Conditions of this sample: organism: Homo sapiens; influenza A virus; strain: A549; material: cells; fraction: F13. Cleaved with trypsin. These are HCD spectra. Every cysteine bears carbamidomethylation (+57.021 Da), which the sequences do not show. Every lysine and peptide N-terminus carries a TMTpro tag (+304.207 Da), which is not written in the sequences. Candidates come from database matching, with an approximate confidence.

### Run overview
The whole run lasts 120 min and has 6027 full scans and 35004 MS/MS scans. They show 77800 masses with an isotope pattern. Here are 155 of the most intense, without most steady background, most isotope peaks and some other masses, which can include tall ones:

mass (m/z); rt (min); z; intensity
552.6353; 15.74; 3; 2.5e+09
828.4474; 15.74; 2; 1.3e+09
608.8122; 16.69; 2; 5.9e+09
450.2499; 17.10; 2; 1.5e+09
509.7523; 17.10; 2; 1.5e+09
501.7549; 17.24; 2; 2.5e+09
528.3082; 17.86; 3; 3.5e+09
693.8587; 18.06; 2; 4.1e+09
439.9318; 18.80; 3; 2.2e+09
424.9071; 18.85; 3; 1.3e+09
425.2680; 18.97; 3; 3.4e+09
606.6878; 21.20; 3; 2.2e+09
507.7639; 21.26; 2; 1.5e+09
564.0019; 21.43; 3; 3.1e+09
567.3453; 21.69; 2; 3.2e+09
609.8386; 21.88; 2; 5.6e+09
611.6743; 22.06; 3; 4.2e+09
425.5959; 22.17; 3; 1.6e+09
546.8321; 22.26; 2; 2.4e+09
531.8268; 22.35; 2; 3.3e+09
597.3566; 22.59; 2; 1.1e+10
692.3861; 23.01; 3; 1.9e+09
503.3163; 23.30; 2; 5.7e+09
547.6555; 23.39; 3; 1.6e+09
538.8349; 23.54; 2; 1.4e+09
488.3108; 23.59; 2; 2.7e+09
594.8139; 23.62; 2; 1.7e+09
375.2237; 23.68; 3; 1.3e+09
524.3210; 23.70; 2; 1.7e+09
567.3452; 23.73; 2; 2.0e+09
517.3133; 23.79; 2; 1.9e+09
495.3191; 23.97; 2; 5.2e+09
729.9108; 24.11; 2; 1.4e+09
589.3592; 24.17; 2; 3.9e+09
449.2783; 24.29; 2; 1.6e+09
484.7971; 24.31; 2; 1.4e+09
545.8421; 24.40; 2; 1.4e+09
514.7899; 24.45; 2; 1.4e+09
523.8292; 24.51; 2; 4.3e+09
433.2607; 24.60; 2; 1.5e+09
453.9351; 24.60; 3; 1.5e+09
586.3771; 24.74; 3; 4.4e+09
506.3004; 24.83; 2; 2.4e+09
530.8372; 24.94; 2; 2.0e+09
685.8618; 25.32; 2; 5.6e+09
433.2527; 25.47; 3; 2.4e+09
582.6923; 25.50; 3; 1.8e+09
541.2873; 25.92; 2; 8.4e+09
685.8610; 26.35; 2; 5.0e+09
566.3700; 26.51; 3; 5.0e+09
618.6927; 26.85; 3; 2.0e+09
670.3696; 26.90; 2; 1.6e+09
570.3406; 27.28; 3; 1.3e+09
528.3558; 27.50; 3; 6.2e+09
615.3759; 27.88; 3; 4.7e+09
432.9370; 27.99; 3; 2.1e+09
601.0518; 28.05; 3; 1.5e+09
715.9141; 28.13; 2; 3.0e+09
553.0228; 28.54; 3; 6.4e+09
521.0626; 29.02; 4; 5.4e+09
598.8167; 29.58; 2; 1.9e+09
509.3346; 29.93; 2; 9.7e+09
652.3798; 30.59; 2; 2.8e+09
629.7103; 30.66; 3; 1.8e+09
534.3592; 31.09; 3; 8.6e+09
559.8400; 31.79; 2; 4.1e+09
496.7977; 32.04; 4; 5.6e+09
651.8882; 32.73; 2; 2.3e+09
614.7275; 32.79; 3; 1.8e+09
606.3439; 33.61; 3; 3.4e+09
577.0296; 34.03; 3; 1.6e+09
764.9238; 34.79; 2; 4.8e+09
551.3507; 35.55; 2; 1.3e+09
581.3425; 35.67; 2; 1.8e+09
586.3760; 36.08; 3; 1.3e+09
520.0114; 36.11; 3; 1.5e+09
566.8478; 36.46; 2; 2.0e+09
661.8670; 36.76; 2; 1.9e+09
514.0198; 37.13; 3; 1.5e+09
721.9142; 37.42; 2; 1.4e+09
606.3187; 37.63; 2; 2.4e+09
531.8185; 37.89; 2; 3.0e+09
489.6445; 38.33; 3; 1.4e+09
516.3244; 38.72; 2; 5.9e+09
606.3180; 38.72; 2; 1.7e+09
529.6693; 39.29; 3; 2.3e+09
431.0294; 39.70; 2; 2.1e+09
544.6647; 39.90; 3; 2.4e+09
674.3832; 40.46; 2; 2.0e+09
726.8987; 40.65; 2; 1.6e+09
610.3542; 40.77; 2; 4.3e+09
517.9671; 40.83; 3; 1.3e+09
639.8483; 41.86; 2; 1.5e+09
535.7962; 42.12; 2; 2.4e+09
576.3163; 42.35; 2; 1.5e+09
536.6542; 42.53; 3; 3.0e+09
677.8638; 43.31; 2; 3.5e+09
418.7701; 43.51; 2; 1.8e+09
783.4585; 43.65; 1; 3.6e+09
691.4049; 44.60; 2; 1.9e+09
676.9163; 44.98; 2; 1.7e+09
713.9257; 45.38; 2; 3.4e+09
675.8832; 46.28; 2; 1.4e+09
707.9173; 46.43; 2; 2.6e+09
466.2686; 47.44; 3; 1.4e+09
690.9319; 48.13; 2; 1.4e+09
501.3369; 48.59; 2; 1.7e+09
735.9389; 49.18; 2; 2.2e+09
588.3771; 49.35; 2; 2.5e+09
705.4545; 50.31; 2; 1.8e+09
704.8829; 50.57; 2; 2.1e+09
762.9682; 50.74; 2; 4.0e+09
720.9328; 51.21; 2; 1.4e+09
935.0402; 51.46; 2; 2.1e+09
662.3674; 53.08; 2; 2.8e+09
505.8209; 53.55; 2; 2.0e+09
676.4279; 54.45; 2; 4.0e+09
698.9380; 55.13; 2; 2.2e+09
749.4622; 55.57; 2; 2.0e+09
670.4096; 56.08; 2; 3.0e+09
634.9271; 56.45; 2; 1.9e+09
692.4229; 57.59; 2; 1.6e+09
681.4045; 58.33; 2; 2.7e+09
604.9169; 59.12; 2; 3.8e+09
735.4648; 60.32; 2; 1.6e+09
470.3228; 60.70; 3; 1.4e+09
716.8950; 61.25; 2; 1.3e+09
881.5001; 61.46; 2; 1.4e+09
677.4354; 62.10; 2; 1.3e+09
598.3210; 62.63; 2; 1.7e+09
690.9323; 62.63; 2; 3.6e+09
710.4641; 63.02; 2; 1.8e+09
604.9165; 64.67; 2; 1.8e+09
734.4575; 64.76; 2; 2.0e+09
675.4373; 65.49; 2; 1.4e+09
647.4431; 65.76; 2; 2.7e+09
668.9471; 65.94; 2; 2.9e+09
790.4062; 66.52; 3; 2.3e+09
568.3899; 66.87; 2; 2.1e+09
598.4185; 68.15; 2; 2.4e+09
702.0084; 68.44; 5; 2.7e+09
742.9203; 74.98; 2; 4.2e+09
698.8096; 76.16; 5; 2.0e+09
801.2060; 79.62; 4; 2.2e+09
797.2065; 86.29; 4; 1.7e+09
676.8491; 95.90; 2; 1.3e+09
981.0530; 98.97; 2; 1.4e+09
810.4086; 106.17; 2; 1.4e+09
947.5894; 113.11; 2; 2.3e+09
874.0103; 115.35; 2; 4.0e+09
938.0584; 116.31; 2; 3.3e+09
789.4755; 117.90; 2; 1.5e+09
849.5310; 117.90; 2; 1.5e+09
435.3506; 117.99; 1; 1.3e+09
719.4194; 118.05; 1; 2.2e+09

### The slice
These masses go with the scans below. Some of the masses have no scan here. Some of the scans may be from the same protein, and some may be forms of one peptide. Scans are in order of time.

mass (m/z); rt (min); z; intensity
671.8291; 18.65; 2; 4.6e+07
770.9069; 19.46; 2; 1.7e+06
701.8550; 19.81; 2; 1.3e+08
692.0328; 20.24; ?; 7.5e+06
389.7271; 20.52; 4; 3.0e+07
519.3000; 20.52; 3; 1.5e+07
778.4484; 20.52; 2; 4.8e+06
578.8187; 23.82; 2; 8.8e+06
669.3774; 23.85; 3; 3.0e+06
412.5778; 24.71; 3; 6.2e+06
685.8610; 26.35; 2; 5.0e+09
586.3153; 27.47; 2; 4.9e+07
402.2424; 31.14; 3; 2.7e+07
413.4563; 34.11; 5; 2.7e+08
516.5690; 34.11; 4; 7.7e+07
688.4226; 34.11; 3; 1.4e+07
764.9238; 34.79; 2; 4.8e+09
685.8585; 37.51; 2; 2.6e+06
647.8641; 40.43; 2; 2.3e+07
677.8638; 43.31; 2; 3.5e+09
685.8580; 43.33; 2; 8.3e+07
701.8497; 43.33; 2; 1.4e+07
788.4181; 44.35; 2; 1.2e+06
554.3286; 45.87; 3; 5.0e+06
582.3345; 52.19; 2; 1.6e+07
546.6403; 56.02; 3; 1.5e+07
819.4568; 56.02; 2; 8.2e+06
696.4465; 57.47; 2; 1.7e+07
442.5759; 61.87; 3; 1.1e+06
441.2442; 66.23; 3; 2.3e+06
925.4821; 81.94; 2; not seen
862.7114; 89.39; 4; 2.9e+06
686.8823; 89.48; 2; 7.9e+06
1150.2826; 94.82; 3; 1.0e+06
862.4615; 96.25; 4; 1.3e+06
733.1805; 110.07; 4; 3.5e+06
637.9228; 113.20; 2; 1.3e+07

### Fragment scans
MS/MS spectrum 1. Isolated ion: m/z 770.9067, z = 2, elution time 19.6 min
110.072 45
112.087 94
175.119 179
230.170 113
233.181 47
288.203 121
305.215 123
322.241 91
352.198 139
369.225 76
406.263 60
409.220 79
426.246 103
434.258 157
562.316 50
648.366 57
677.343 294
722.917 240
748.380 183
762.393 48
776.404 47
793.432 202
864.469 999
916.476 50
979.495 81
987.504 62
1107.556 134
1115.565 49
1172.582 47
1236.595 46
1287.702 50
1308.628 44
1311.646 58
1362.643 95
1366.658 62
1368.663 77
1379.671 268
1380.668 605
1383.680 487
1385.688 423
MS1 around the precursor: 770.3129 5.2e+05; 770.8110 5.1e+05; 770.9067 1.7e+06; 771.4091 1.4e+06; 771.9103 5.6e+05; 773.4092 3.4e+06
Annotation: 175.119 [y1]; 369.225 [y3]; 426.246 [y4]; 793.432 [y8]; 864.469 [y9]; 979.495 [y10]; 1107.556 [y11]; 434.258 [b1]; 562.316 [b2]; 677.343 [b3]; 748.380 [b4]; 916.476 [b6]; 987.504 [b7]; 1115.565 [b8]; 1172.582 [b9]; 352.198 [y3-NH3]; 409.220 [y4-NH3]; 776.404 [y8-NH3]; 406.263 [a1]; 762.393 [precursor-NH3 2+]; 112.087 [immonium R-NH3]; 305.215 [tag ion]
Putative peptide: EQDAPAAQGPPR 0.99
Source protein: Zinc finger protein 516 (ZNF516, Q92618)

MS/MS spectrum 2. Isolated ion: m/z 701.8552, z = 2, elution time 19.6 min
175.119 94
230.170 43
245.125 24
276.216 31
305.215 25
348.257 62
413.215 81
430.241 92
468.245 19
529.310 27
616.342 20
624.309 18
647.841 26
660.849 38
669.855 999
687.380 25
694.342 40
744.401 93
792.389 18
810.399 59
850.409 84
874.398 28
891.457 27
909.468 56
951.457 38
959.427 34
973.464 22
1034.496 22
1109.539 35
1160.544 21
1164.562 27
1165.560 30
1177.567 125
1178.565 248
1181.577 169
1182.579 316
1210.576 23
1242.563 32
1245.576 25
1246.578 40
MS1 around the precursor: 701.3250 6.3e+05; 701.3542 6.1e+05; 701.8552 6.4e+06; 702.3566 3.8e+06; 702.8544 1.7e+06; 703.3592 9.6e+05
Annotation: 175.119 [y1]; 430.241 [y4]; 529.310 [y5]; 616.342 [y6]; 687.380 [y7]; 850.409 [y8]; 951.457 [y9]; 874.398 [b5]; 973.464 [b6]; 245.125 [y2-NH3]; 413.215 [y4-NH3]; 810.399 [b5-CH4SO]; 909.468 [b6-CH4SO]; 1210.576 [b9-H2O]; 669.855 [precursor-CH4SO 2+]; 305.215 [tag ion]
Putative peptide: M[Oxidation]TM[Dioxidation]ASVPASR 0.90
Source protein: Non-structural protein 1 (NS1, A0A516TQ85, Influenza A virus)

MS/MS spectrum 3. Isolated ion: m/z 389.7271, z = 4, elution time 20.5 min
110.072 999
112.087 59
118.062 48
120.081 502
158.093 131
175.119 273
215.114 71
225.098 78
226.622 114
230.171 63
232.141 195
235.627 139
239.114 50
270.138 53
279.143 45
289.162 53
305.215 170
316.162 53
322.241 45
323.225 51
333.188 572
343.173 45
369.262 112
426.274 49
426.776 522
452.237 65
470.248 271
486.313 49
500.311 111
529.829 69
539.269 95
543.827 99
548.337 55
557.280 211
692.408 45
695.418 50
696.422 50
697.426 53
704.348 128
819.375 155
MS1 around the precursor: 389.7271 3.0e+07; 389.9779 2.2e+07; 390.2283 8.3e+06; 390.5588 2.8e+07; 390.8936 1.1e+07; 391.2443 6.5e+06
Annotation: 175.119 [y1]; 232.141 [y2]; 333.188 [y3]; 470.248 [y4]; 235.627 [y4 2+]; 557.280 [y5]; 279.143 [y5 2+]; 704.348 [y6]; 819.375 [y7]; 369.262 [b1 2+]; 426.776 [b2 2+]; 500.311 [b3 2+]; 543.827 [b4 2+]; 158.093 [y1-NH3]; 215.114 [y2-NH3]; 316.162 [y3-NH3]; 452.237 [y4-H2O]; 226.622 [y4-H2O 2+]; 539.269 [y5-H2O]; 270.138 [y5-H2O 2+]; 225.098 [internal SH]; 239.114 [internal HT]; 110.072 [immonium H]; 112.087 [immonium R-NH3]; 120.081 [immonium F]; 305.215 [tag ion]
Putative peptide: KDFSHTGR 0.99
Source protein: DNA replication licensing factor MCM4 (MCM4, P33991)

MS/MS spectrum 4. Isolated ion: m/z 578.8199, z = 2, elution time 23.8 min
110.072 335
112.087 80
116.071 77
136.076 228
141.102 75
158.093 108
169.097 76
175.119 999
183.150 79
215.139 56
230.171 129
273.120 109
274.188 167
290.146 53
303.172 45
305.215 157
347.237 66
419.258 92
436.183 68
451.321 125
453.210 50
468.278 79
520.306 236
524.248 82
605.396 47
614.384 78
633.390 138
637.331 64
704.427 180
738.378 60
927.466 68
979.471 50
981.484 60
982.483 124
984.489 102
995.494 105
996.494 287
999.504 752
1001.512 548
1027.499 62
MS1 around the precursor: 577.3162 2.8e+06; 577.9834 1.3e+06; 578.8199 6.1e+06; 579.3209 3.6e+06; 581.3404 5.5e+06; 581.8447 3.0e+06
Annotation: 175.119 [y1]; 290.146 [y2]; 453.210 [y3]; 524.248 [y4]; 637.331 [y5]; 738.378 [y6]; 419.258 [b1]; 520.306 [b2]; 633.390 [b3]; 704.427 [b4]; 158.093 [y1-NH3]; 273.120 [y2-NH3]; 436.183 [y3-NH3]; 605.396 [a3]; 112.087 [immonium R-NH3]; 136.076 [immonium Y]; 305.215 [tag ion]
Putative peptide: NTIAYDR 0.99
Source protein: Histone RNA hairpin-binding protein (SLBP, Q14493)

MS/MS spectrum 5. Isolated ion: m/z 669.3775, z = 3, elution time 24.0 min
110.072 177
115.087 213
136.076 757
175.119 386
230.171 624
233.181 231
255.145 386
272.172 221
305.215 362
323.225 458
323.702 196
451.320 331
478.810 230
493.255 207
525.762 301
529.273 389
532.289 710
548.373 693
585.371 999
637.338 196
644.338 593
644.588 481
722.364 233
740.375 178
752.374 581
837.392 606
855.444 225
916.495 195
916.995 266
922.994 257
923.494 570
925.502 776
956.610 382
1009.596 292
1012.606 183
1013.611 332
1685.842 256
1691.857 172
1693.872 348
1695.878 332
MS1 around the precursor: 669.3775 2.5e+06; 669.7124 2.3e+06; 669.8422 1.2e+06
Annotation: 451.320 [y1]; 548.373 [y2]; 956.610 [y6]; 478.810 [y6 2+]; 585.371 [y8 2+]; 837.392 [b5]; 525.762 [b7 2+]; 305.215 [tag ion]
Putative peptide: SSDENGRPPLTPK 0.90
Source protein: Non-structural protein 1 (NS1, A0A516TQ85, Influenza A virus) (or a close relative)

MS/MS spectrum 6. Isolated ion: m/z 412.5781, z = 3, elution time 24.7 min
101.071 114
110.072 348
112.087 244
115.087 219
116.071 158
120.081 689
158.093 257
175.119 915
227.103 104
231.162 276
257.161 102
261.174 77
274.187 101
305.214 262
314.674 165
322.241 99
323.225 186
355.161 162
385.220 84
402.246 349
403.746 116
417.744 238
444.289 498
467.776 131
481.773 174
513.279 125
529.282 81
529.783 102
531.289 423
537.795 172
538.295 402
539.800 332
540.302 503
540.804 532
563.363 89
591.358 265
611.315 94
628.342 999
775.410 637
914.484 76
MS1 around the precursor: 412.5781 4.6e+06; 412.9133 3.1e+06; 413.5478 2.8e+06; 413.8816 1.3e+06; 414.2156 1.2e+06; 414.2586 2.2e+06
Annotation: 175.119 [y1]; 274.187 [y2]; 402.246 [y3]; 531.289 [y4]; 628.342 [y5]; 314.674 [y5 2+]; 775.410 [y6]; 231.162 [b1 2+]; 417.744 [b4 2+]; 481.773 [b5 2+]; 158.093 [y1-NH3]; 257.161 [y2-NH3]; 385.220 [y3-NH3]; 513.279 [y4-H2O]; 611.315 [y5-NH3]; 591.358 [b2-NH3]; 227.103 [internal PE]; 355.161 [internal PEQ]; 101.071 [immonium Q]; 112.087 [immonium R-NH3]; 120.081 [immonium F]; 305.214 [tag ion]
Putative peptide: RFPEQVR 0.99
Source protein: CDP-diacylglycerol--glycerol-3-phosphate 3-phosphatidyltransferase, mitochondrial (PGS1, Q32NB8)

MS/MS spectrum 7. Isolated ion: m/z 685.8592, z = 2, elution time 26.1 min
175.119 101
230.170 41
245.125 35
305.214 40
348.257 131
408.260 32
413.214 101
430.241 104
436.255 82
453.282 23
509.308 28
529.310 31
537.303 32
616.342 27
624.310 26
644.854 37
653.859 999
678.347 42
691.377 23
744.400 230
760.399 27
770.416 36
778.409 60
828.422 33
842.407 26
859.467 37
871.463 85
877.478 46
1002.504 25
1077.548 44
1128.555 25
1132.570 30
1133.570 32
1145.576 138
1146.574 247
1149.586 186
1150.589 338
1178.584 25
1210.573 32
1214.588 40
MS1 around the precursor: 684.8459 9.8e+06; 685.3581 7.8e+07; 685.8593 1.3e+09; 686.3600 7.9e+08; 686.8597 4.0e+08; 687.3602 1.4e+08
Compared with scan 2, the neutral mass is about 31.99 Da lighter. The peaks in common include scan 2's y1, y4, y5 and y6. Shifted by that mass: that scan's b5 to 842.407.
Annotation: 175.119 [y1]; 430.241 [y4]; 529.310 [y5]; 616.342 [y6]; 436.255 [b1]; 537.303 [b2]; 842.407 [b5]; 245.125 [y2-NH3]; 413.214 [y4-NH3]; 770.416 [y8-CH4SO]; 871.463 [y9-CH4SO]; 691.377 [b4-CH4SO]; 778.409 [b5-CH4SO]; 877.478 [b6-CH4SO]; 1178.584 [b9-H2O]; 408.260 [a1]; 509.308 [a2]; 653.859 [precursor-CH4SO 2+]; 305.214 [tag ion]
Putative peptide: MTM[Oxidation]ASVPASR 0.99
Source protein: Non-structural protein 1 (NS1, A0A516TQ85, Influenza A virus)

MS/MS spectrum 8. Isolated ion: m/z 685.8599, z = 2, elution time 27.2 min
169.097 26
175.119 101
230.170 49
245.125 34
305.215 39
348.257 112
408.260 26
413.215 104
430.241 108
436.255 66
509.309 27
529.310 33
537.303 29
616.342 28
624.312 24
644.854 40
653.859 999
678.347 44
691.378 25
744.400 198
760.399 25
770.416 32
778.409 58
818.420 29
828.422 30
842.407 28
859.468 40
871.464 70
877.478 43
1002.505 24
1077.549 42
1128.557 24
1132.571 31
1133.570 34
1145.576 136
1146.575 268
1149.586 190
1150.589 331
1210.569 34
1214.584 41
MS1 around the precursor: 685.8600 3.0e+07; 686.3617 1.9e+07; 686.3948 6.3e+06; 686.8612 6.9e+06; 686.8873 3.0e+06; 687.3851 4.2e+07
Same precursor as scan 7. Recurring here: scan 7's b1, b2, b5, y1, y4, y5 and y6.
Annotation: 175.119 [y1]; 430.241 [y4]; 529.310 [y5]; 616.342 [y6]; 436.255 [b1]; 537.303 [b2]; 842.407 [b5]; 245.125 [y2-NH3]; 413.215 [y4-NH3]; 770.416 [y8-CH4SO]; 871.464 [y9-CH4SO]; 691.378 [b4-CH4SO]; 778.409 [b5-CH4SO]; 877.478 [b6-CH4SO]; 408.260 [a1]; 509.309 [a2]; 653.859 [precursor-CH4SO 2+]; 305.215 [tag ion]
Putative peptide: MTM[Oxidation]ASVPASR 0.95
Source protein: Non-structural protein 1 (NS1, A0A516TQ85, Influenza A virus)

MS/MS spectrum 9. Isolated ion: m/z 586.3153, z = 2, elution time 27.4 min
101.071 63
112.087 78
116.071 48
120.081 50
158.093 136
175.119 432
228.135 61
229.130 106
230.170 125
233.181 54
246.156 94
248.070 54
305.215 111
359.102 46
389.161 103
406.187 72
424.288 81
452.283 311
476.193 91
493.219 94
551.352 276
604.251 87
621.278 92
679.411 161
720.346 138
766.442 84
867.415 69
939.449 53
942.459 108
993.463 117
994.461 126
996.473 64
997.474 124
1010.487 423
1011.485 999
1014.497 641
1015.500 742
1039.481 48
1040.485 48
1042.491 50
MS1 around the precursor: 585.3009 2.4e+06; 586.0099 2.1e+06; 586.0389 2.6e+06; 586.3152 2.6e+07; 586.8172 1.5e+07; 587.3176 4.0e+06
Annotation: 175.119 [y1]; 246.156 [y2]; 406.187 [y3]; 493.219 [y4]; 621.278 [y5]; 720.346 [y6]; 452.283 [b1]; 551.352 [b2]; 679.411 [b3]; 766.442 [b4]; 158.093 [y1-NH3]; 229.130 [y2-NH3]; 389.161 [y3-NH3]; 476.193 [y4-NH3]; 604.251 [y5-NH3]; 424.288 [a1]; 101.071 [immonium Q]; 112.087 [immonium R-NH3]; 120.081 [immonium F]; 305.215 [tag ion]
Putative peptide: FVQSCAR 0.99
Source protein: Oxygen-dependent coproporphyrinogen-III oxidase, mitochondrial (CPOX, P36551)

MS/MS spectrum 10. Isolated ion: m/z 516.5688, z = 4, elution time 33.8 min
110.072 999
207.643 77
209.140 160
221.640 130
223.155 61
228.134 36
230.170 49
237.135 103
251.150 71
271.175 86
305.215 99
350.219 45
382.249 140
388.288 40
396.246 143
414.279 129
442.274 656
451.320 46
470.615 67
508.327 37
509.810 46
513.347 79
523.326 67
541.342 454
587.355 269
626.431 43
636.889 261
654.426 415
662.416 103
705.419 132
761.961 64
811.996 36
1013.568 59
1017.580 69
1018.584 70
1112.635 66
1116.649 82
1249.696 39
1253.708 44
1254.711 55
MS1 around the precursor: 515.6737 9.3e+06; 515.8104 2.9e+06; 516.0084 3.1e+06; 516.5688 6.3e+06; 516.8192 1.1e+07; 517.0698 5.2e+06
Annotation: 451.320 [y1]; 662.416 [y3]; 523.326 [y6 2+]; 587.355 [y7 2+]; 636.889 [y8 2+]; 705.419 [y9 2+]; 470.615 [y9 3+]; 761.961 [y10 2+]; 442.274 [b1]; 221.640 [b1 2+]; 541.342 [b2]; 271.175 [b2 2+]; 654.426 [b3]; 396.246 [b4 2+]; 509.810 [b6 2+]; 414.279 [a1]; 513.347 [a2]; 626.431 [a3]; 209.140 [internal HV-CO]; 223.155 [internal LH-CO]; 228.134 [internal VQ]; 237.135 [internal HV]; 251.150 [internal LH]; 350.219 [internal VLH]; 110.072 [immonium H]; 305.215 [tag ion]
Putative peptide: HVLHVQLNRPNK 0.99
Source protein: Delta(3,5)-Delta(2,4)-dienoyl-CoA isomerase, mitochondrial (ECH1, Q13011)

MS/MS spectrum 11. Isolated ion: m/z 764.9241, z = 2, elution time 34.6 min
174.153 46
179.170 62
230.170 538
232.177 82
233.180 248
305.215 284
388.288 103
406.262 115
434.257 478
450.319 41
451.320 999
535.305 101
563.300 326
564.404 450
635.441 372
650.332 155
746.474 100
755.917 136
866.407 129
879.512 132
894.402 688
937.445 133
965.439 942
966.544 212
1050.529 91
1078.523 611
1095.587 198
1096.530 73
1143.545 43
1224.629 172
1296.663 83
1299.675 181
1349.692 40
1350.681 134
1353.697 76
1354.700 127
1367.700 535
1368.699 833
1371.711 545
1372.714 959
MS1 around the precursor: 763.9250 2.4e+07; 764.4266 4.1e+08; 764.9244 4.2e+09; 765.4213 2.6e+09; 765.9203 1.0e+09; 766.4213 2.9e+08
Annotation: 451.320 [y1]; 564.404 [y2]; 635.441 [y3]; 879.512 [y5]; 966.544 [y6]; 1095.587 [y7]; 434.257 [b1]; 563.300 [b2]; 650.332 [b3]; 894.402 [b5]; 965.439 [b6]; 1078.523 [b7]; 746.474 [y4-H2O]; 406.262 [a1]; 535.305 [a2]; 866.407 [a5]; 937.445 [a6]; 1050.529 [a7]; 755.917 [precursor-H2O 2+]; 305.215 [tag ion]
Putative peptide: EESDEALK 0.65; alternatively EESDEAIK 0.35
I/L variants: identical fragment masses.
Source protein: Non-structural protein 1 (NS1, A0A516TQ85, Influenza A virus)

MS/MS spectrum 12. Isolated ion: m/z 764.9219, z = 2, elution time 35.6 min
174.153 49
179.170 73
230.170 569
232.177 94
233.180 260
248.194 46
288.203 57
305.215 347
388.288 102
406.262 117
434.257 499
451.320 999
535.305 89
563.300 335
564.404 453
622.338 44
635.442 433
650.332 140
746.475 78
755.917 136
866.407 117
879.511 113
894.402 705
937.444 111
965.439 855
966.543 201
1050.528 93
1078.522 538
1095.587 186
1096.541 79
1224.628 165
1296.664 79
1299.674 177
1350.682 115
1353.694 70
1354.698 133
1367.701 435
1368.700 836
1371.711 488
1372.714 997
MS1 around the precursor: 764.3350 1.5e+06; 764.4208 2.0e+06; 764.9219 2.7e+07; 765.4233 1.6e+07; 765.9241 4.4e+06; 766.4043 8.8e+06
Annotation: 451.320 [y1]; 564.404 [y2]; 635.442 [y3]; 879.511 [y5]; 966.543 [y6]; 1095.587 [y7]; 434.257 [b1]; 563.300 [b2]; 650.332 [b3]; 894.402 [b5]; 965.439 [b6]; 1078.522 [b7]; 746.475 [y4-H2O]; 406.262 [a1]; 535.305 [a2]; 622.338 [a3]; 866.407 [a5]; 937.444 [a6]; 1050.528 [a7]; 755.917 [precursor-H2O 2+]; 305.215 [tag ion]
Putative peptide: EESDEALK 0.65; alternatively EESDEAIK 0.35
I/L variants: identical fragment masses.
Source protein: Non-structural protein 1 (NS1, A0A516TQ85, Influenza A virus)

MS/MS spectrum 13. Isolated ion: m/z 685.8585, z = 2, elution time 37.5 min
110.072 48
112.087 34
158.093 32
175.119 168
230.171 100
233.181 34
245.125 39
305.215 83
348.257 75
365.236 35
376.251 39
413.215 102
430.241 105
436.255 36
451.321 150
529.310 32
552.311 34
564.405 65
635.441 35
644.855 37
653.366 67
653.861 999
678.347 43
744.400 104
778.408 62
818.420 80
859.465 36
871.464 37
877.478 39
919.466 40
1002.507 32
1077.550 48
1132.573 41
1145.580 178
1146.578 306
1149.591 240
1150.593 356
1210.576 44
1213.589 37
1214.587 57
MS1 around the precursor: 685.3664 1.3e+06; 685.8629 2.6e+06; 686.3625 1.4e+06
The same precursor as scan 7, but 11 min later. A modification may sit on another residue here, which would move the fragments between the two sites. Recurring here: that scan's y1, y4 and y5.
Annotation: 175.119 [y1]; 430.241 [y4]; 529.310 [y5]; 818.420 [y8]; 919.466 [y9]; 158.093 [y1-NH3]; 245.125 [y2-NH3]; 413.215 [y4-NH3]; 778.408 [b5-CH4SO]; 877.478 [b6-CH4SO]; 653.861 [precursor-CH4SO 2+]; 112.087 [immonium R-NH3]; 305.215 [tag ion]
Putative peptide: M[Oxidation]TMASVPASR 0.90
Source protein: Non-structural protein 1 (NS1, A0A516TQ85, Influenza A virus)

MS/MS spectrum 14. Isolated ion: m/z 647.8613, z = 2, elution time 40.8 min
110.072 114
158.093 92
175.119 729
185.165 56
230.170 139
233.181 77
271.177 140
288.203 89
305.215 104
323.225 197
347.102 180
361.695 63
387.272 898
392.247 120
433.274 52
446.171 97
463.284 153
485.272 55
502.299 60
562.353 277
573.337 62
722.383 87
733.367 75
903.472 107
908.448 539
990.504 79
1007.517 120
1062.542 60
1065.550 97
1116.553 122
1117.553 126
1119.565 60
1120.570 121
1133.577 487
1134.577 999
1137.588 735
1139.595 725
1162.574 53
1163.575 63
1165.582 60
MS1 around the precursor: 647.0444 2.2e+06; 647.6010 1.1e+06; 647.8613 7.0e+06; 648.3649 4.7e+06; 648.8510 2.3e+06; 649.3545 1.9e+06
Annotation: 175.119 [y1]; 288.203 [y2]; 387.272 [y3]; 502.299 [y4]; 573.337 [y5]; 733.367 [y6]; 903.472 [y8]; 392.247 [b1]; 463.284 [b2]; 562.353 [b3]; 722.383 [b4]; 908.448 [b6]; 1007.517 [b7]; 158.093 [y1-NH3]; 271.177 [y2-NH3]; 485.272 [y4-NH3]; 347.102 [internal CAD]; 446.171 [internal VCAD]; 305.215 [tag ion]
Putative peptide: SAVCADVIR 0.99
Source protein: Translation initiation factor eIF2B subunit epsilon (EIF2B5, Q13144)

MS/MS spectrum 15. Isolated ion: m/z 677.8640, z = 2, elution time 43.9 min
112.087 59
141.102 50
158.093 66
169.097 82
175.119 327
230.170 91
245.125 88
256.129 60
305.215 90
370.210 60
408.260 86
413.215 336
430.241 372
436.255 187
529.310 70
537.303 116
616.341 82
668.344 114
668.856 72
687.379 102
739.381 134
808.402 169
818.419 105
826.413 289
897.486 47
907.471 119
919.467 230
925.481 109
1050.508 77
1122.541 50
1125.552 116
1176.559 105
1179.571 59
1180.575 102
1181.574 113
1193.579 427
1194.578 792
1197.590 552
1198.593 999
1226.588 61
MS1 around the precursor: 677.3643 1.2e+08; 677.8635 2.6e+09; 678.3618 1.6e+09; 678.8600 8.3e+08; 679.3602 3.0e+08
Compared with scan 13, the neutral mass is about 15.99 Da lighter. Recurring here: scan 13's y1, y4, y5, y8 and y9.
Annotation: 175.119 [y1]; 430.241 [y4]; 529.310 [y5]; 616.341 [y6]; 687.379 [y7]; 818.419 [y8]; 919.467 [y9]; 436.255 [b1]; 537.303 [b2]; 668.344 [b3]; 739.381 [b4]; 826.413 [b5]; 925.481 [b6]; 158.093 [y1-NH3]; 245.125 [y2-NH3]; 413.215 [y4-NH3]; 808.402 [b5-H2O]; 907.471 [b6-H2O]; 408.260 [a1]; 897.486 [a6]; 668.856 [precursor-H2O 2+]; 141.102 [internal PA-CO]; 169.097 [internal PA]; 256.129 [internal PAS]; 112.087 [immonium R-NH3]; 305.215 [tag ion]
Putative peptide: MTMASVPASR 0.99
Source protein: Non-structural protein 1 (NS1, A0A516TQ85, Influenza A virus)

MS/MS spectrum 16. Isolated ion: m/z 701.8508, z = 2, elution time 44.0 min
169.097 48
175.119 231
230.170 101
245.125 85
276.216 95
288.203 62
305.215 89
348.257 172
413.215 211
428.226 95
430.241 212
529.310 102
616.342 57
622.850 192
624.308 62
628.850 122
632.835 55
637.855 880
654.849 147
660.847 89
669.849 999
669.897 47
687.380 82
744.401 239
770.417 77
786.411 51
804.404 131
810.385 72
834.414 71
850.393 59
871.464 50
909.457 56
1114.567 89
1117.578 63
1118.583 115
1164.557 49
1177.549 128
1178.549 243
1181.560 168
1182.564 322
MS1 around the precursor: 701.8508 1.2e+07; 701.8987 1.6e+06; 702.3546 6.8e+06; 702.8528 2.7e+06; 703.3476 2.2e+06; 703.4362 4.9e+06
The same precursor as scan 2, but 24 min later. The peaks in common include that scan's y1, y4, y5, y6 and y7.
Annotation: 175.119 [y1]; 430.241 [y4]; 529.310 [y5]; 616.342 [y6]; 687.380 [y7]; 245.125 [y2-NH3]; 413.215 [y4-NH3]; 305.215 [tag ion]
Putative peptide: M[Oxidation]TM[Dioxidation]ASVPASR 0.90
Source protein: Non-structural protein 1 (NS1, A0A516TQ85, Influenza A virus)

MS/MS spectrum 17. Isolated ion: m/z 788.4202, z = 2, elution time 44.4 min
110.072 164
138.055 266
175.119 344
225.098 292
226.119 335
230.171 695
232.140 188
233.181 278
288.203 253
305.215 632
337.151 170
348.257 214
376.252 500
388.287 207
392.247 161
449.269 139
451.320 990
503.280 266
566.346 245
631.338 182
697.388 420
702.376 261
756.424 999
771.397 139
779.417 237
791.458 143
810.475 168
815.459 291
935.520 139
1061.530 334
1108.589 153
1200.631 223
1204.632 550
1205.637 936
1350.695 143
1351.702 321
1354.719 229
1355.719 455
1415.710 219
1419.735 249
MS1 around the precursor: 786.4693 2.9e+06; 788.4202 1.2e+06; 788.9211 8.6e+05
Annotation: 451.320 [y1]; 566.346 [y2]; 697.388 [y3]; 810.475 [y4]; 503.280 [b2-CH4SO]; 631.338 [b3-CH4SO]; 702.376 [b4-CH4SO]; 815.459 [b5-CH4SO]; 1061.530 [b7-CH4SO]; 756.424 [precursor-CH4SO 2+]; 779.417 [precursor-H2O 2+]; 305.215 [tag ion]
Putative peptide: M[Oxidation]DQAIMDK 0.99
Source protein: Non-structural protein 1 (NS1, A0A516TQ85, Influenza A virus)

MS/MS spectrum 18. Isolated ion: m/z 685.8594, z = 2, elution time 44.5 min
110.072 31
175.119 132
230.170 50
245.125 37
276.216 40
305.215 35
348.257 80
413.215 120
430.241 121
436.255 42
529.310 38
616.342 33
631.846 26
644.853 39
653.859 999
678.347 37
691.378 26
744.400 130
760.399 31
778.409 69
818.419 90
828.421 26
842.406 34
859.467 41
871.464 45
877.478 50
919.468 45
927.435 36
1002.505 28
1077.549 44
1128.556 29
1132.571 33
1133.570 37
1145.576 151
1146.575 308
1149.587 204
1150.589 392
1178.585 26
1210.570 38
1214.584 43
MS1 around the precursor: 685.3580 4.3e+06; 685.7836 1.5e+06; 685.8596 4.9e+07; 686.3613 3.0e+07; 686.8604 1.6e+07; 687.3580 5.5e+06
Same precursor as scan 7, but 18 min later. A modification may sit on another residue here, which would move the fragments between the two sites. Shared peaks include scan 7's b5, y1, y4, y5 and y6.
Annotation: 175.119 [y1]; 430.241 [y4]; 529.310 [y5]; 616.342 [y6]; 818.419 [y8]; 919.468 [y9]; 842.406 [b5]; 245.125 [y2-NH3]; 413.215 [y4-NH3]; 691.378 [b4-CH4SO]; 778.409 [b5-CH4SO]; 877.478 [b6-CH4SO]; 1178.585 [b9-H2O]; 653.859 [precursor-CH4SO 2+]; 305.215 [tag ion]
Putative peptide: M[Oxidation]TMASVPASR 0.95
Source protein: Non-structural protein 1 (NS1, A0A516TQ85, Influenza A virus)

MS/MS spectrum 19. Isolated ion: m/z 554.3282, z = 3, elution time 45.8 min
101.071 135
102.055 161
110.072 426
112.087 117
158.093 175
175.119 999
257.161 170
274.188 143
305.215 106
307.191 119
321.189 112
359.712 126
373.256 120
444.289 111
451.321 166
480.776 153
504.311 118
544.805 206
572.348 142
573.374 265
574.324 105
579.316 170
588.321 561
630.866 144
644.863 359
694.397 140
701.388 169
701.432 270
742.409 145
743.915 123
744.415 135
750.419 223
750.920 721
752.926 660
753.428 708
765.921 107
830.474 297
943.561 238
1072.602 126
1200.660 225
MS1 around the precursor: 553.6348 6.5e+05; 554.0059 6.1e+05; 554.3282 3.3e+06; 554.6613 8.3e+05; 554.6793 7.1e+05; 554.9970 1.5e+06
Annotation: 175.119 [y1]; 274.188 [y2]; 373.256 [y3]; 573.374 [y5]; 701.432 [y6]; 830.474 [y7]; 943.561 [y8]; 1072.602 [y9]; 1200.660 [y10]; 359.712 [b3 2+]; 480.776 [b5 2+]; 544.805 [b6 2+]; 588.321 [b7 2+]; 644.863 [b8 2+]; 694.397 [b9 2+]; 158.093 [y1-NH3]; 257.161 [y2-NH3]; 572.348 [b2-NH3]; 701.388 [b3-NH3]; 579.316 [b7-H2O 2+]; 101.071 [immonium Q]; 102.055 [immonium E]; 112.087 [immonium R-NH3]; 305.215 [tag ion]
Putative peptide: RQELEQSLVVR 0.99
Source protein: SWI/SNF-related matrix-associated actin-dependent regulator of chromatin subfamily D member 3 (SMARCD3, Q6STE5)

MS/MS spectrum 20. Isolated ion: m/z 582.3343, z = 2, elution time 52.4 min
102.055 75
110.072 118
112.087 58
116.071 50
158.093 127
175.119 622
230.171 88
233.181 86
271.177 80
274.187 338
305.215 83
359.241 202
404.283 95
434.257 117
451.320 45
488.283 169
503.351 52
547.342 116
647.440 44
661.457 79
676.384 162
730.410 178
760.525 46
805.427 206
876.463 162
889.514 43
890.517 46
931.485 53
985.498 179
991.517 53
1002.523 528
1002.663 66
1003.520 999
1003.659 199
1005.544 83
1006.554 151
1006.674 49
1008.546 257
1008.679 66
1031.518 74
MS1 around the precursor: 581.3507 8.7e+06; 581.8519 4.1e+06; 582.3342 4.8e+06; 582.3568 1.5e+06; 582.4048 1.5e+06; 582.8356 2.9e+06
Annotation: 175.119 [y1]; 359.241 [y3]; 488.283 [y4]; 730.410 [y6]; 434.257 [b1]; 547.342 [b2]; 676.384 [b3]; 805.427 [b4]; 876.463 [b5]; 158.093 [y1-NH3]; 271.177 [y2-NH3]; 102.055 [immonium E]; 112.087 [immonium R-NH3]; 305.215 [tag ion]
Putative peptide: ELEEALR 0.55; alternatively ELEEAIR 0.30; alternatively EIEEALR 0.10
I/L variants: identical fragment masses.
Source protein: Synemin (SYNM, O15061) (or a close relative)

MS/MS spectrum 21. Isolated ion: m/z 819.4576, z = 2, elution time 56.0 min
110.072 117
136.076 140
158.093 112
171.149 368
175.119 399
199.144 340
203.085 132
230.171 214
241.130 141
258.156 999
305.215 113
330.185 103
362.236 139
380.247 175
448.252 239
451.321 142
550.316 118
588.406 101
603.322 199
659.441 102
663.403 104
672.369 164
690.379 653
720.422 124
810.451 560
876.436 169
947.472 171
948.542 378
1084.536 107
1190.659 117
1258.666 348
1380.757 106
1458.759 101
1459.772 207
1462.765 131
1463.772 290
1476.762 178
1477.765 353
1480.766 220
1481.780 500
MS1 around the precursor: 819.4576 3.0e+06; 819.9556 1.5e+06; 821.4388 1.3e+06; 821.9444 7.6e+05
Annotation: 175.119 [y1]; 448.252 [y4]; 690.379 [y6]; 362.236 [b1]; 550.316 [b3]; 663.403 [b4]; 720.422 [b5]; 948.542 [b7]; 1190.659 [b9]; 158.093 [y1-NH3]; 258.156 [y2-H2O]; 672.369 [y6-H2O]; 1258.666 [y12-H2O]; 810.451 [precursor-H2O 2+]; 305.215 [tag ion]
Putative peptide: GSTLGLDIETATR 0.95
Source protein: Non-structural protein 1 (NS1, A0A516TQ85, Influenza A virus)

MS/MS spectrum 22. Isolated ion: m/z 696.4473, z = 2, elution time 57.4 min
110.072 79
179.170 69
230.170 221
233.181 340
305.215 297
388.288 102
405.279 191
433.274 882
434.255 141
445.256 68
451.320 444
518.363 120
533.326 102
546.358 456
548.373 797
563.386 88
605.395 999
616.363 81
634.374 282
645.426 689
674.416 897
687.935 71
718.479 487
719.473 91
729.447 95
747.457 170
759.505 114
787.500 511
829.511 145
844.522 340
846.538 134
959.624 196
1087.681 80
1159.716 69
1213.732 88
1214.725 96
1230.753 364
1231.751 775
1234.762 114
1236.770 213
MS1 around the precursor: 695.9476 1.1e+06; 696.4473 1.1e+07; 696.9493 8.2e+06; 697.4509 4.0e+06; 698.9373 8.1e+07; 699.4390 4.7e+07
Annotation: 451.320 [y1]; 548.373 [y2]; 605.395 [y3]; 718.479 [y4]; 846.538 [y5]; 959.624 [y6]; 433.274 [b1]; 546.358 [b2]; 674.416 [b3]; 787.500 [b4]; 844.522 [b5]; 829.511 [y5-NH3]; 405.279 [a1]; 518.363 [a2]; 759.505 [a4]; 687.935 [precursor-NH3 2+]; 305.215 [tag ion]
Putative peptide: QLQLGPK 0.99
Source protein: Synemin (SYNM, O15061)

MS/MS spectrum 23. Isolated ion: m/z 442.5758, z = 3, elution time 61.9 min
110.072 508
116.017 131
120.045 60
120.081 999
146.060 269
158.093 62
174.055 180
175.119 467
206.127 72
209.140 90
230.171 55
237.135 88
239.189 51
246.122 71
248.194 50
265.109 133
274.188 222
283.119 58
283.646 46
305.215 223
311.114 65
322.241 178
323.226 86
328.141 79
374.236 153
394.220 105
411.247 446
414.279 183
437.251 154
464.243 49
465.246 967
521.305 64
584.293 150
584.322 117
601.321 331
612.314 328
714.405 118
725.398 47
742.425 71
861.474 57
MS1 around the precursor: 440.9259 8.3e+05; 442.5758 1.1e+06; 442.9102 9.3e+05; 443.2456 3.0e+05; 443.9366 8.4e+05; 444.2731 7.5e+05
Annotation: 175.119 [y1]; 274.188 [y2]; 411.247 [y3]; 206.127 [y3 2+]; 601.321 [y4]; 714.405 [y5]; 861.474 [y6]; 465.246 [b1]; 612.314 [b2]; 725.398 [b3]; 158.093 [y1-NH3]; 394.220 [y3-NH3]; 584.293 [y4-NH3]; 437.251 [a1]; 584.322 [a2]; 209.140 [internal HV-CO]; 237.135 [internal HV]; 328.141 [internal W[Trp->Kynurenin]H]; 110.072 [immonium H]; 120.081 [immonium F]; 305.215 [tag ion]
Putative peptide: CFLW[Trp->Kynurenin]HVR 0.60; alternatively CFIW[Trp->Kynurenin]HVR 0.25
I/L variants: identical fragment masses.
Source protein: Non-structural protein 1 (NS1, A0A516TQ85, Influenza A virus)

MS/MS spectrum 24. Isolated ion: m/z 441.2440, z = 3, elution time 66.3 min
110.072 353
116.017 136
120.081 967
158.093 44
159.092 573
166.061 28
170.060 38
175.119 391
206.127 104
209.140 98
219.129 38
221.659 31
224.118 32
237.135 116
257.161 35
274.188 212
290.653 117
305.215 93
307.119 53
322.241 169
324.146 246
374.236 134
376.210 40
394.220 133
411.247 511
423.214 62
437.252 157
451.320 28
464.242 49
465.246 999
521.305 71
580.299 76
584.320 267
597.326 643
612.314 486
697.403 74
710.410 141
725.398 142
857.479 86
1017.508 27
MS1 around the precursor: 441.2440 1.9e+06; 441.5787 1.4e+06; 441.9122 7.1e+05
Annotation: 175.119 [y1]; 274.188 [y2]; 411.247 [y3]; 206.127 [y3 2+]; 597.326 [y4]; 710.410 [y5]; 857.479 [y6]; 465.246 [b1]; 612.314 [b2]; 725.398 [b3]; 158.093 [y1-NH3]; 257.161 [y2-NH3]; 394.220 [y3-NH3]; 580.299 [y4-NH3]; 290.653 [y4-NH3 2+]; 437.252 [a1]; 584.320 [a2]; 697.403 [a3]; 209.140 [internal HV-CO]; 237.135 [internal HV]; 324.146 [internal WH]; 423.214 [internal WHV]; 110.072 [immonium H]; 120.081 [immonium F]; 159.092 [immonium W]; 305.215 [tag ion]
Putative peptide: CFLWHVR 0.65; alternatively CFIWHVR 0.35
I/L variants: identical fragment masses.
Source protein: Non-structural protein 1 (NS1, A0A516TQ85, Influenza A virus)

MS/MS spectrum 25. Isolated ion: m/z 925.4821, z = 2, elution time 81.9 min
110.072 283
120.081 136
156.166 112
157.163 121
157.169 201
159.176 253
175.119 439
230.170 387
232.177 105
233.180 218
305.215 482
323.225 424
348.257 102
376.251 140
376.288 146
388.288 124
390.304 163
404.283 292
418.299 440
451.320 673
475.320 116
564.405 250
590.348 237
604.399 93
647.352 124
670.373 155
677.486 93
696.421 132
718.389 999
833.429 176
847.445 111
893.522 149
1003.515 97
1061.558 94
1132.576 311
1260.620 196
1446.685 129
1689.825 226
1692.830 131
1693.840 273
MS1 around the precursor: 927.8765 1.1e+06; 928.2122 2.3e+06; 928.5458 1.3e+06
Annotation: 175.119 [y1]; 647.352 [y5]; 718.389 [y6]; 1003.515 [y9]; 1260.620 [y11]; 1446.685 [y13]; 404.283 [b1]; 475.320 [b2]; 590.348 [b3]; 847.445 [b5]; 1132.576 [b8]; 376.288 [a1]; 120.081 [immonium F]; 305.215 [tag ion]
Putative peptide: VADQELGDAPFLDR 0.99
Source protein: Non-structural protein 1 (NS1, A0A516TQ85, Influenza A virus)

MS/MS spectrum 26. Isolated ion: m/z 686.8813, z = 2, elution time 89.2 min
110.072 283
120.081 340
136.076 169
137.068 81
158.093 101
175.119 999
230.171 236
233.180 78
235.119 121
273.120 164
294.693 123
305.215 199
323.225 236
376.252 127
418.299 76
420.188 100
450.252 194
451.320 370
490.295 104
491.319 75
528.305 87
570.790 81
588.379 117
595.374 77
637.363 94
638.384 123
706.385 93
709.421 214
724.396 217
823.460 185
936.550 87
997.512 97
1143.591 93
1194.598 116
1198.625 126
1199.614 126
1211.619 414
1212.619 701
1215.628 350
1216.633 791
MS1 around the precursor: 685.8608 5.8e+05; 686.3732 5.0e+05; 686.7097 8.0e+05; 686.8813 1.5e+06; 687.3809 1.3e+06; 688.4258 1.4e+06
Annotation: 175.119 [y1]; 997.512 [y8]; 376.252 [b1]; 490.295 [b2]; 637.363 [b3]; 724.396 [b4]; 823.460 [b5]; 936.550 [b6]; 158.093 [y1-NH3]; 273.120 [y2-NH3]; 420.188 [y3-NH3]; 706.385 [b4-H2O]; 120.081 [immonium F]; 305.215 [tag ion]
Putative peptide: ANFSVIFDR 0.65; alternatively ANFSVLFDR 0.35
I/L variants: identical fragment masses.
Source protein: Non-structural protein 1 (NS1, A0A516TQ85, Influenza A virus)

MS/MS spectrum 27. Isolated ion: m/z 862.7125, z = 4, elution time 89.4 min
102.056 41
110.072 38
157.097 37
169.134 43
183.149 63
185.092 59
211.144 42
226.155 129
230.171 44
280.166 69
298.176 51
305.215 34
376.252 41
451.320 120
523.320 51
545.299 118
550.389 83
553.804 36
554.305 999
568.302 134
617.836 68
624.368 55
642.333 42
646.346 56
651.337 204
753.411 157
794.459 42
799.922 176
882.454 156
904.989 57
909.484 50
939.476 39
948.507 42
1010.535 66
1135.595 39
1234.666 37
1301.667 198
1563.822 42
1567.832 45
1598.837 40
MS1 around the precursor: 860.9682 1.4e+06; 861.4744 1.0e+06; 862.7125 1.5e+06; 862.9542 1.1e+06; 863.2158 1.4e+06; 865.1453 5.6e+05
Annotation: 451.320 [y1]; 550.389 [y2]; 794.459 [y4]; 909.484 [y5]; 1010.535 [y6]; 1301.667 [y9]; 651.337 [y9 2+]; 1598.837 [y12]; 799.922 [y12 2+]; 904.989 [y14 2+]; 948.507 [y15 2+]; 376.252 [b1]; 523.320 [b2]; 624.368 [b3]; 753.411 [b4]; 882.454 [b5]; 939.476 [b6]; 642.333 [y9-H2O 2+]; 1135.595 [b8-H2O]; 1234.666 [b9-H2O]; 157.097 [internal VG]; 183.149 [internal PL-CO]; 185.092 [internal SP]; 211.144 [internal PL]; 280.166 [internal ISP-H2O]; 298.176 [internal ISP]; 102.056 [immonium E]; 110.072 [immonium H]; 305.215 [tag ion]
Putative peptide: AFTEEGTIVGEISPLPSLPGHTDEDVK picked at isotope +1 0.98
Source protein: Non-structural protein 1 (NS1, A0A516TQ85, Influenza A virus)

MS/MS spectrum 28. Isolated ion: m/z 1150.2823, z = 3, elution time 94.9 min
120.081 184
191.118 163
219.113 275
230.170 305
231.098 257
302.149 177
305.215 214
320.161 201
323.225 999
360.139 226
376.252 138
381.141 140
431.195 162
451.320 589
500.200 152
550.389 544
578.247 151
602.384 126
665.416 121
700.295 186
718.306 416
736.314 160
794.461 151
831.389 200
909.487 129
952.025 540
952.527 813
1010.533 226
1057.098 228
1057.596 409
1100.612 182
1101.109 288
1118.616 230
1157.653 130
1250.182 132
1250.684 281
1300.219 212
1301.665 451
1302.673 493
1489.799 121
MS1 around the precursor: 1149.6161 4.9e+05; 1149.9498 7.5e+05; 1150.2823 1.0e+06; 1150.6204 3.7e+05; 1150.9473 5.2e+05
Annotation: 451.320 [y1]; 550.389 [y2]; 665.416 [y3]; 794.461 [y4]; 909.487 [y5]; 1010.533 [y6]; 1301.665 [y9]; 376.252 [b1]; 360.139 [internal TEE]; 120.081 [immonium F]; 305.215 [tag ion]; 1302.673 [y9 isotope]
Putative peptide: AFTEEGSIVGEISPLLSLPGHTDEDVK 0.80; alternatively AFTEEGTIVGEISPLPSLPGHTDEDVK picked at isotope +2 0.05
The fragments do not clearly separate these candidates.

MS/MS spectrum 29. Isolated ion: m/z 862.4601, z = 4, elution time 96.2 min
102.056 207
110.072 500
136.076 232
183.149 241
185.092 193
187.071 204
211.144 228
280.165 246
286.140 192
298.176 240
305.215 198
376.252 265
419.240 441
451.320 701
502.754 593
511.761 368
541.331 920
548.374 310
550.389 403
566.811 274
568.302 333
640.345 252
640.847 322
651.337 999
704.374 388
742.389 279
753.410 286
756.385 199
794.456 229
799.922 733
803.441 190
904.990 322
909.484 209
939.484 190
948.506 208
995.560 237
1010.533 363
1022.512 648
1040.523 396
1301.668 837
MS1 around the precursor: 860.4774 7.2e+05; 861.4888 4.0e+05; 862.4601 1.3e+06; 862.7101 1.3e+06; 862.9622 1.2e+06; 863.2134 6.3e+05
Annotation: 451.320 [y1]; 550.389 [y2]; 794.456 [y4]; 909.484 [y5]; 1010.533 [y6]; 1301.668 [y9]; 651.337 [y9 2+]; 799.922 [y12 2+]; 904.990 [y14 2+]; 948.506 [y15 2+]; 376.252 [b1]; 753.410 [b4]; 939.484 [b6]; 1040.523 [b7]; 742.389 [y11-H2O 2+]; 1022.512 [b7-H2O]; 183.149 [internal PL-CO]; 185.092 [internal SP]; 187.071 [internal EG]; 211.144 [internal PL]; 280.165 [internal ISP-H2O]; 286.140 [internal VGE]; 298.176 [internal ISP]; 102.056 [immonium E]; 110.072 [immonium H]; 305.215 [tag ion]
Putative peptide: AFTEEGTIVGEISPLPSLPGHTDEDVK 0.99
Source protein: Non-structural protein 1 (NS1, A0A516TQ85, Influenza A virus)

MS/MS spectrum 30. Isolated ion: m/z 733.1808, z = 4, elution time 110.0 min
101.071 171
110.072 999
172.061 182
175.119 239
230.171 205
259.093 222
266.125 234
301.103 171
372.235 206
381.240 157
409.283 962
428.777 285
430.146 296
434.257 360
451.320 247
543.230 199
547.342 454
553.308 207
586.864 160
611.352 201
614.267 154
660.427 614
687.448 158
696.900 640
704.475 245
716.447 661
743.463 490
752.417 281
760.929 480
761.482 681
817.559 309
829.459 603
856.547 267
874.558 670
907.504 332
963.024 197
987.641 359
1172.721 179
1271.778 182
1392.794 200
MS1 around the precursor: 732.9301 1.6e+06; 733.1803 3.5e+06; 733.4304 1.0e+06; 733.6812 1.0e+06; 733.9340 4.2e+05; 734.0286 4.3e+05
Annotation: 175.119 [y1]; 704.475 [y3]; 817.559 [y4]; 409.283 [y4 2+]; 1392.794 [y10]; 696.900 [y10 2+]; 760.929 [y11 2+]; 829.459 [y12 2+]; 553.308 [y12 3+]; 907.504 [y14 2+]; 434.257 [b1]; 547.342 [b2]; 660.427 [b3]; 874.558 [b5]; 987.641 [b6]; 1172.721 [b8]; 687.448 [y3-NH3]; 752.417 [y11-NH3 2+]; 963.024 [y15-NH3 2+]; 743.463 [b4-H2O]; 856.547 [b5-H2O]; 266.125 [internal HQ]; 101.071 [immonium Q]; 110.072 [immonium H]
Putative peptide: EILTLLQGVHQGAGFQDIPKR picked at isotope +1 0.99
Source protein: Translin (TSN, Q15631)

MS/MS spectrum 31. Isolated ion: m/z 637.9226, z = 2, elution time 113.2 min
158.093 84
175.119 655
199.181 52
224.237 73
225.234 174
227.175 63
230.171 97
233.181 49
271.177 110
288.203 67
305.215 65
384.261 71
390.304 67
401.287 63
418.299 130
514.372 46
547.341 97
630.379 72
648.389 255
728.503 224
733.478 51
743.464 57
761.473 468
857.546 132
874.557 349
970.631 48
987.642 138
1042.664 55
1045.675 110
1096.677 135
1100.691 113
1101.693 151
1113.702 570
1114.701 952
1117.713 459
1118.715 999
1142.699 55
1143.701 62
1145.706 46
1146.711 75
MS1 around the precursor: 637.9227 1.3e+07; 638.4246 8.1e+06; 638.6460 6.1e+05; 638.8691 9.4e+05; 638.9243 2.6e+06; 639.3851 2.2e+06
Annotation: 175.119 [y1]; 288.203 [y2]; 401.287 [y3]; 514.372 [y4]; 728.503 [y6]; 857.546 [y7]; 418.299 [b1]; 547.341 [b2]; 648.389 [b3]; 761.473 [b4]; 874.557 [b5]; 987.642 [b6]; 158.093 [y1-NH3]; 271.177 [y2-NH3]; 384.261 [y3-NH3]; 630.379 [b3-H2O]; 743.464 [b4-H2O]; 390.304 [a1]; 733.478 [a4]; 199.181 [internal LI-CO]; 227.175 [internal LI]; 305.215 [tag ion]
Putative peptide: LETLILLR 0.35; alternatively IETLILLR 0.20; alternatively LETLILIR 0.20; alternatively LETIILLR 0.10; alternatively something unlisted 0.15
I/L variants: identical fragment masses.
Source protein: Non-structural protein 1 (NS1, A0A516TQ85, Influenza A virus)

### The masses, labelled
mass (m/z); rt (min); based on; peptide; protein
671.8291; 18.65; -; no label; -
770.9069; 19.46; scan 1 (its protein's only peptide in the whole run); EQDAPAAQGPPR; ZNF516 (rests on one peptide)
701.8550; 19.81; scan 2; M[Oxidation]TM[Dioxidation]ASVPASR; NS1
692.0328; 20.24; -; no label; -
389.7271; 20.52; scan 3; KDFSHTGR; MCM4
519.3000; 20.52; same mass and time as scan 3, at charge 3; KDFSHTGR; MCM4
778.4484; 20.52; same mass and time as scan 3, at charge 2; KDFSHTGR; MCM4
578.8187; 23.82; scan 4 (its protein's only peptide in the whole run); NTIAYDR; SLBP (rests on one peptide)
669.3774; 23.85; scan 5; SSDENGRPPLTPK; NS1 (or a close relative)
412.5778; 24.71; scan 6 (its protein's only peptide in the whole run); RFPEQVR; PGS1 (rests on one peptide)
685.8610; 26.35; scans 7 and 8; MTM[Oxidation]ASVPASR; NS1
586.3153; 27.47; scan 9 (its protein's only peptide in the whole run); FVQSCAR; CPOX (rests on one peptide)
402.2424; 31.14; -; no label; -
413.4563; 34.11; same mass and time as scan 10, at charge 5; HVLHVQLNRPNK; ECH1
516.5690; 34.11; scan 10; HVLHVQLNRPNK; ECH1
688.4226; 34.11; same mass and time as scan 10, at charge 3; HVLHVQLNRPNK; ECH1
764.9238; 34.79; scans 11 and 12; EESDEALK (I or L uncertain); NS1
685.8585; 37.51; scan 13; M[Oxidation]TMASVPASR; NS1
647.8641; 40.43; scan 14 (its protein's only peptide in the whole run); SAVCADVIR; EIF2B5 (rests on one peptide)
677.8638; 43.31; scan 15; MTMASVPASR; NS1
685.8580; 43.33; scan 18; M[Oxidation]TMASVPASR; NS1
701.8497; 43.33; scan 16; M[Oxidation]TM[Dioxidation]ASVPASR; NS1
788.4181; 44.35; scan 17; M[Oxidation]DQAIMDK; NS1
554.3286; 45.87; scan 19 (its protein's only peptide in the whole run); RQELEQSLVVR; SMARCD3 (rests on one peptide)
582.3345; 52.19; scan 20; ELEEALR (I or L uncertain); SYNM (or a close relative)
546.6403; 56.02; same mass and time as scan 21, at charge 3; GSTLGLDIETATR; NS1
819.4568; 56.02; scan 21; GSTLGLDIETATR; NS1
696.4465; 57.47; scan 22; QLQLGPK; SYNM
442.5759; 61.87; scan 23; CFLW[Trp->Kynurenin]HVR (I or L uncertain); NS1
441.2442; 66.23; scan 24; CFLWHVR (I or L uncertain); NS1
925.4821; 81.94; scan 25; VADQELGDAPFLDR; NS1
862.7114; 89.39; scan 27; AFTEEGTIVGEISPLPSLPGHTDEDVK picked at isotope +1; NS1
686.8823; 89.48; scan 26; ANFSVIFDR (I or L uncertain); NS1
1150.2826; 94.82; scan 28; AFTEEGSIVGEISPLLSLPGHTDEDVK (uncertain); -
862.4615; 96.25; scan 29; AFTEEGTIVGEISPLPSLPGHTDEDVK; NS1
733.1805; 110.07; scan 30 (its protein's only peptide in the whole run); EILTLLQGVHQGAGFQDIPKR picked at isotope +1; TSN (rests on one peptide)
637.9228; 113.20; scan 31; LETLILLR (I or L uncertain); NS1

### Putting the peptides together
- Scans 2, 5, 7, 8, 11, 12, 13, 15, 16, 17, 18, 21, 23, 24, 25, 26, 27, 29 and 31: 10 peptides of Non-structural protein 1 (NS1, A0A516TQ85, Influenza A virus). These scans cover residues 13-19, 22-35, 47-59, 71-88, 119-126, 132-175 and 205-217 of its 230 residues. 1 of the peptides could also come from a close relative.
- Scans 20 and 22: 2 peptides of Synemin (SYNM, O15061). These scans cover residues 208-214 and 1264-1270 of its 1565 residues. 1 of the peptides could also come from a close relative.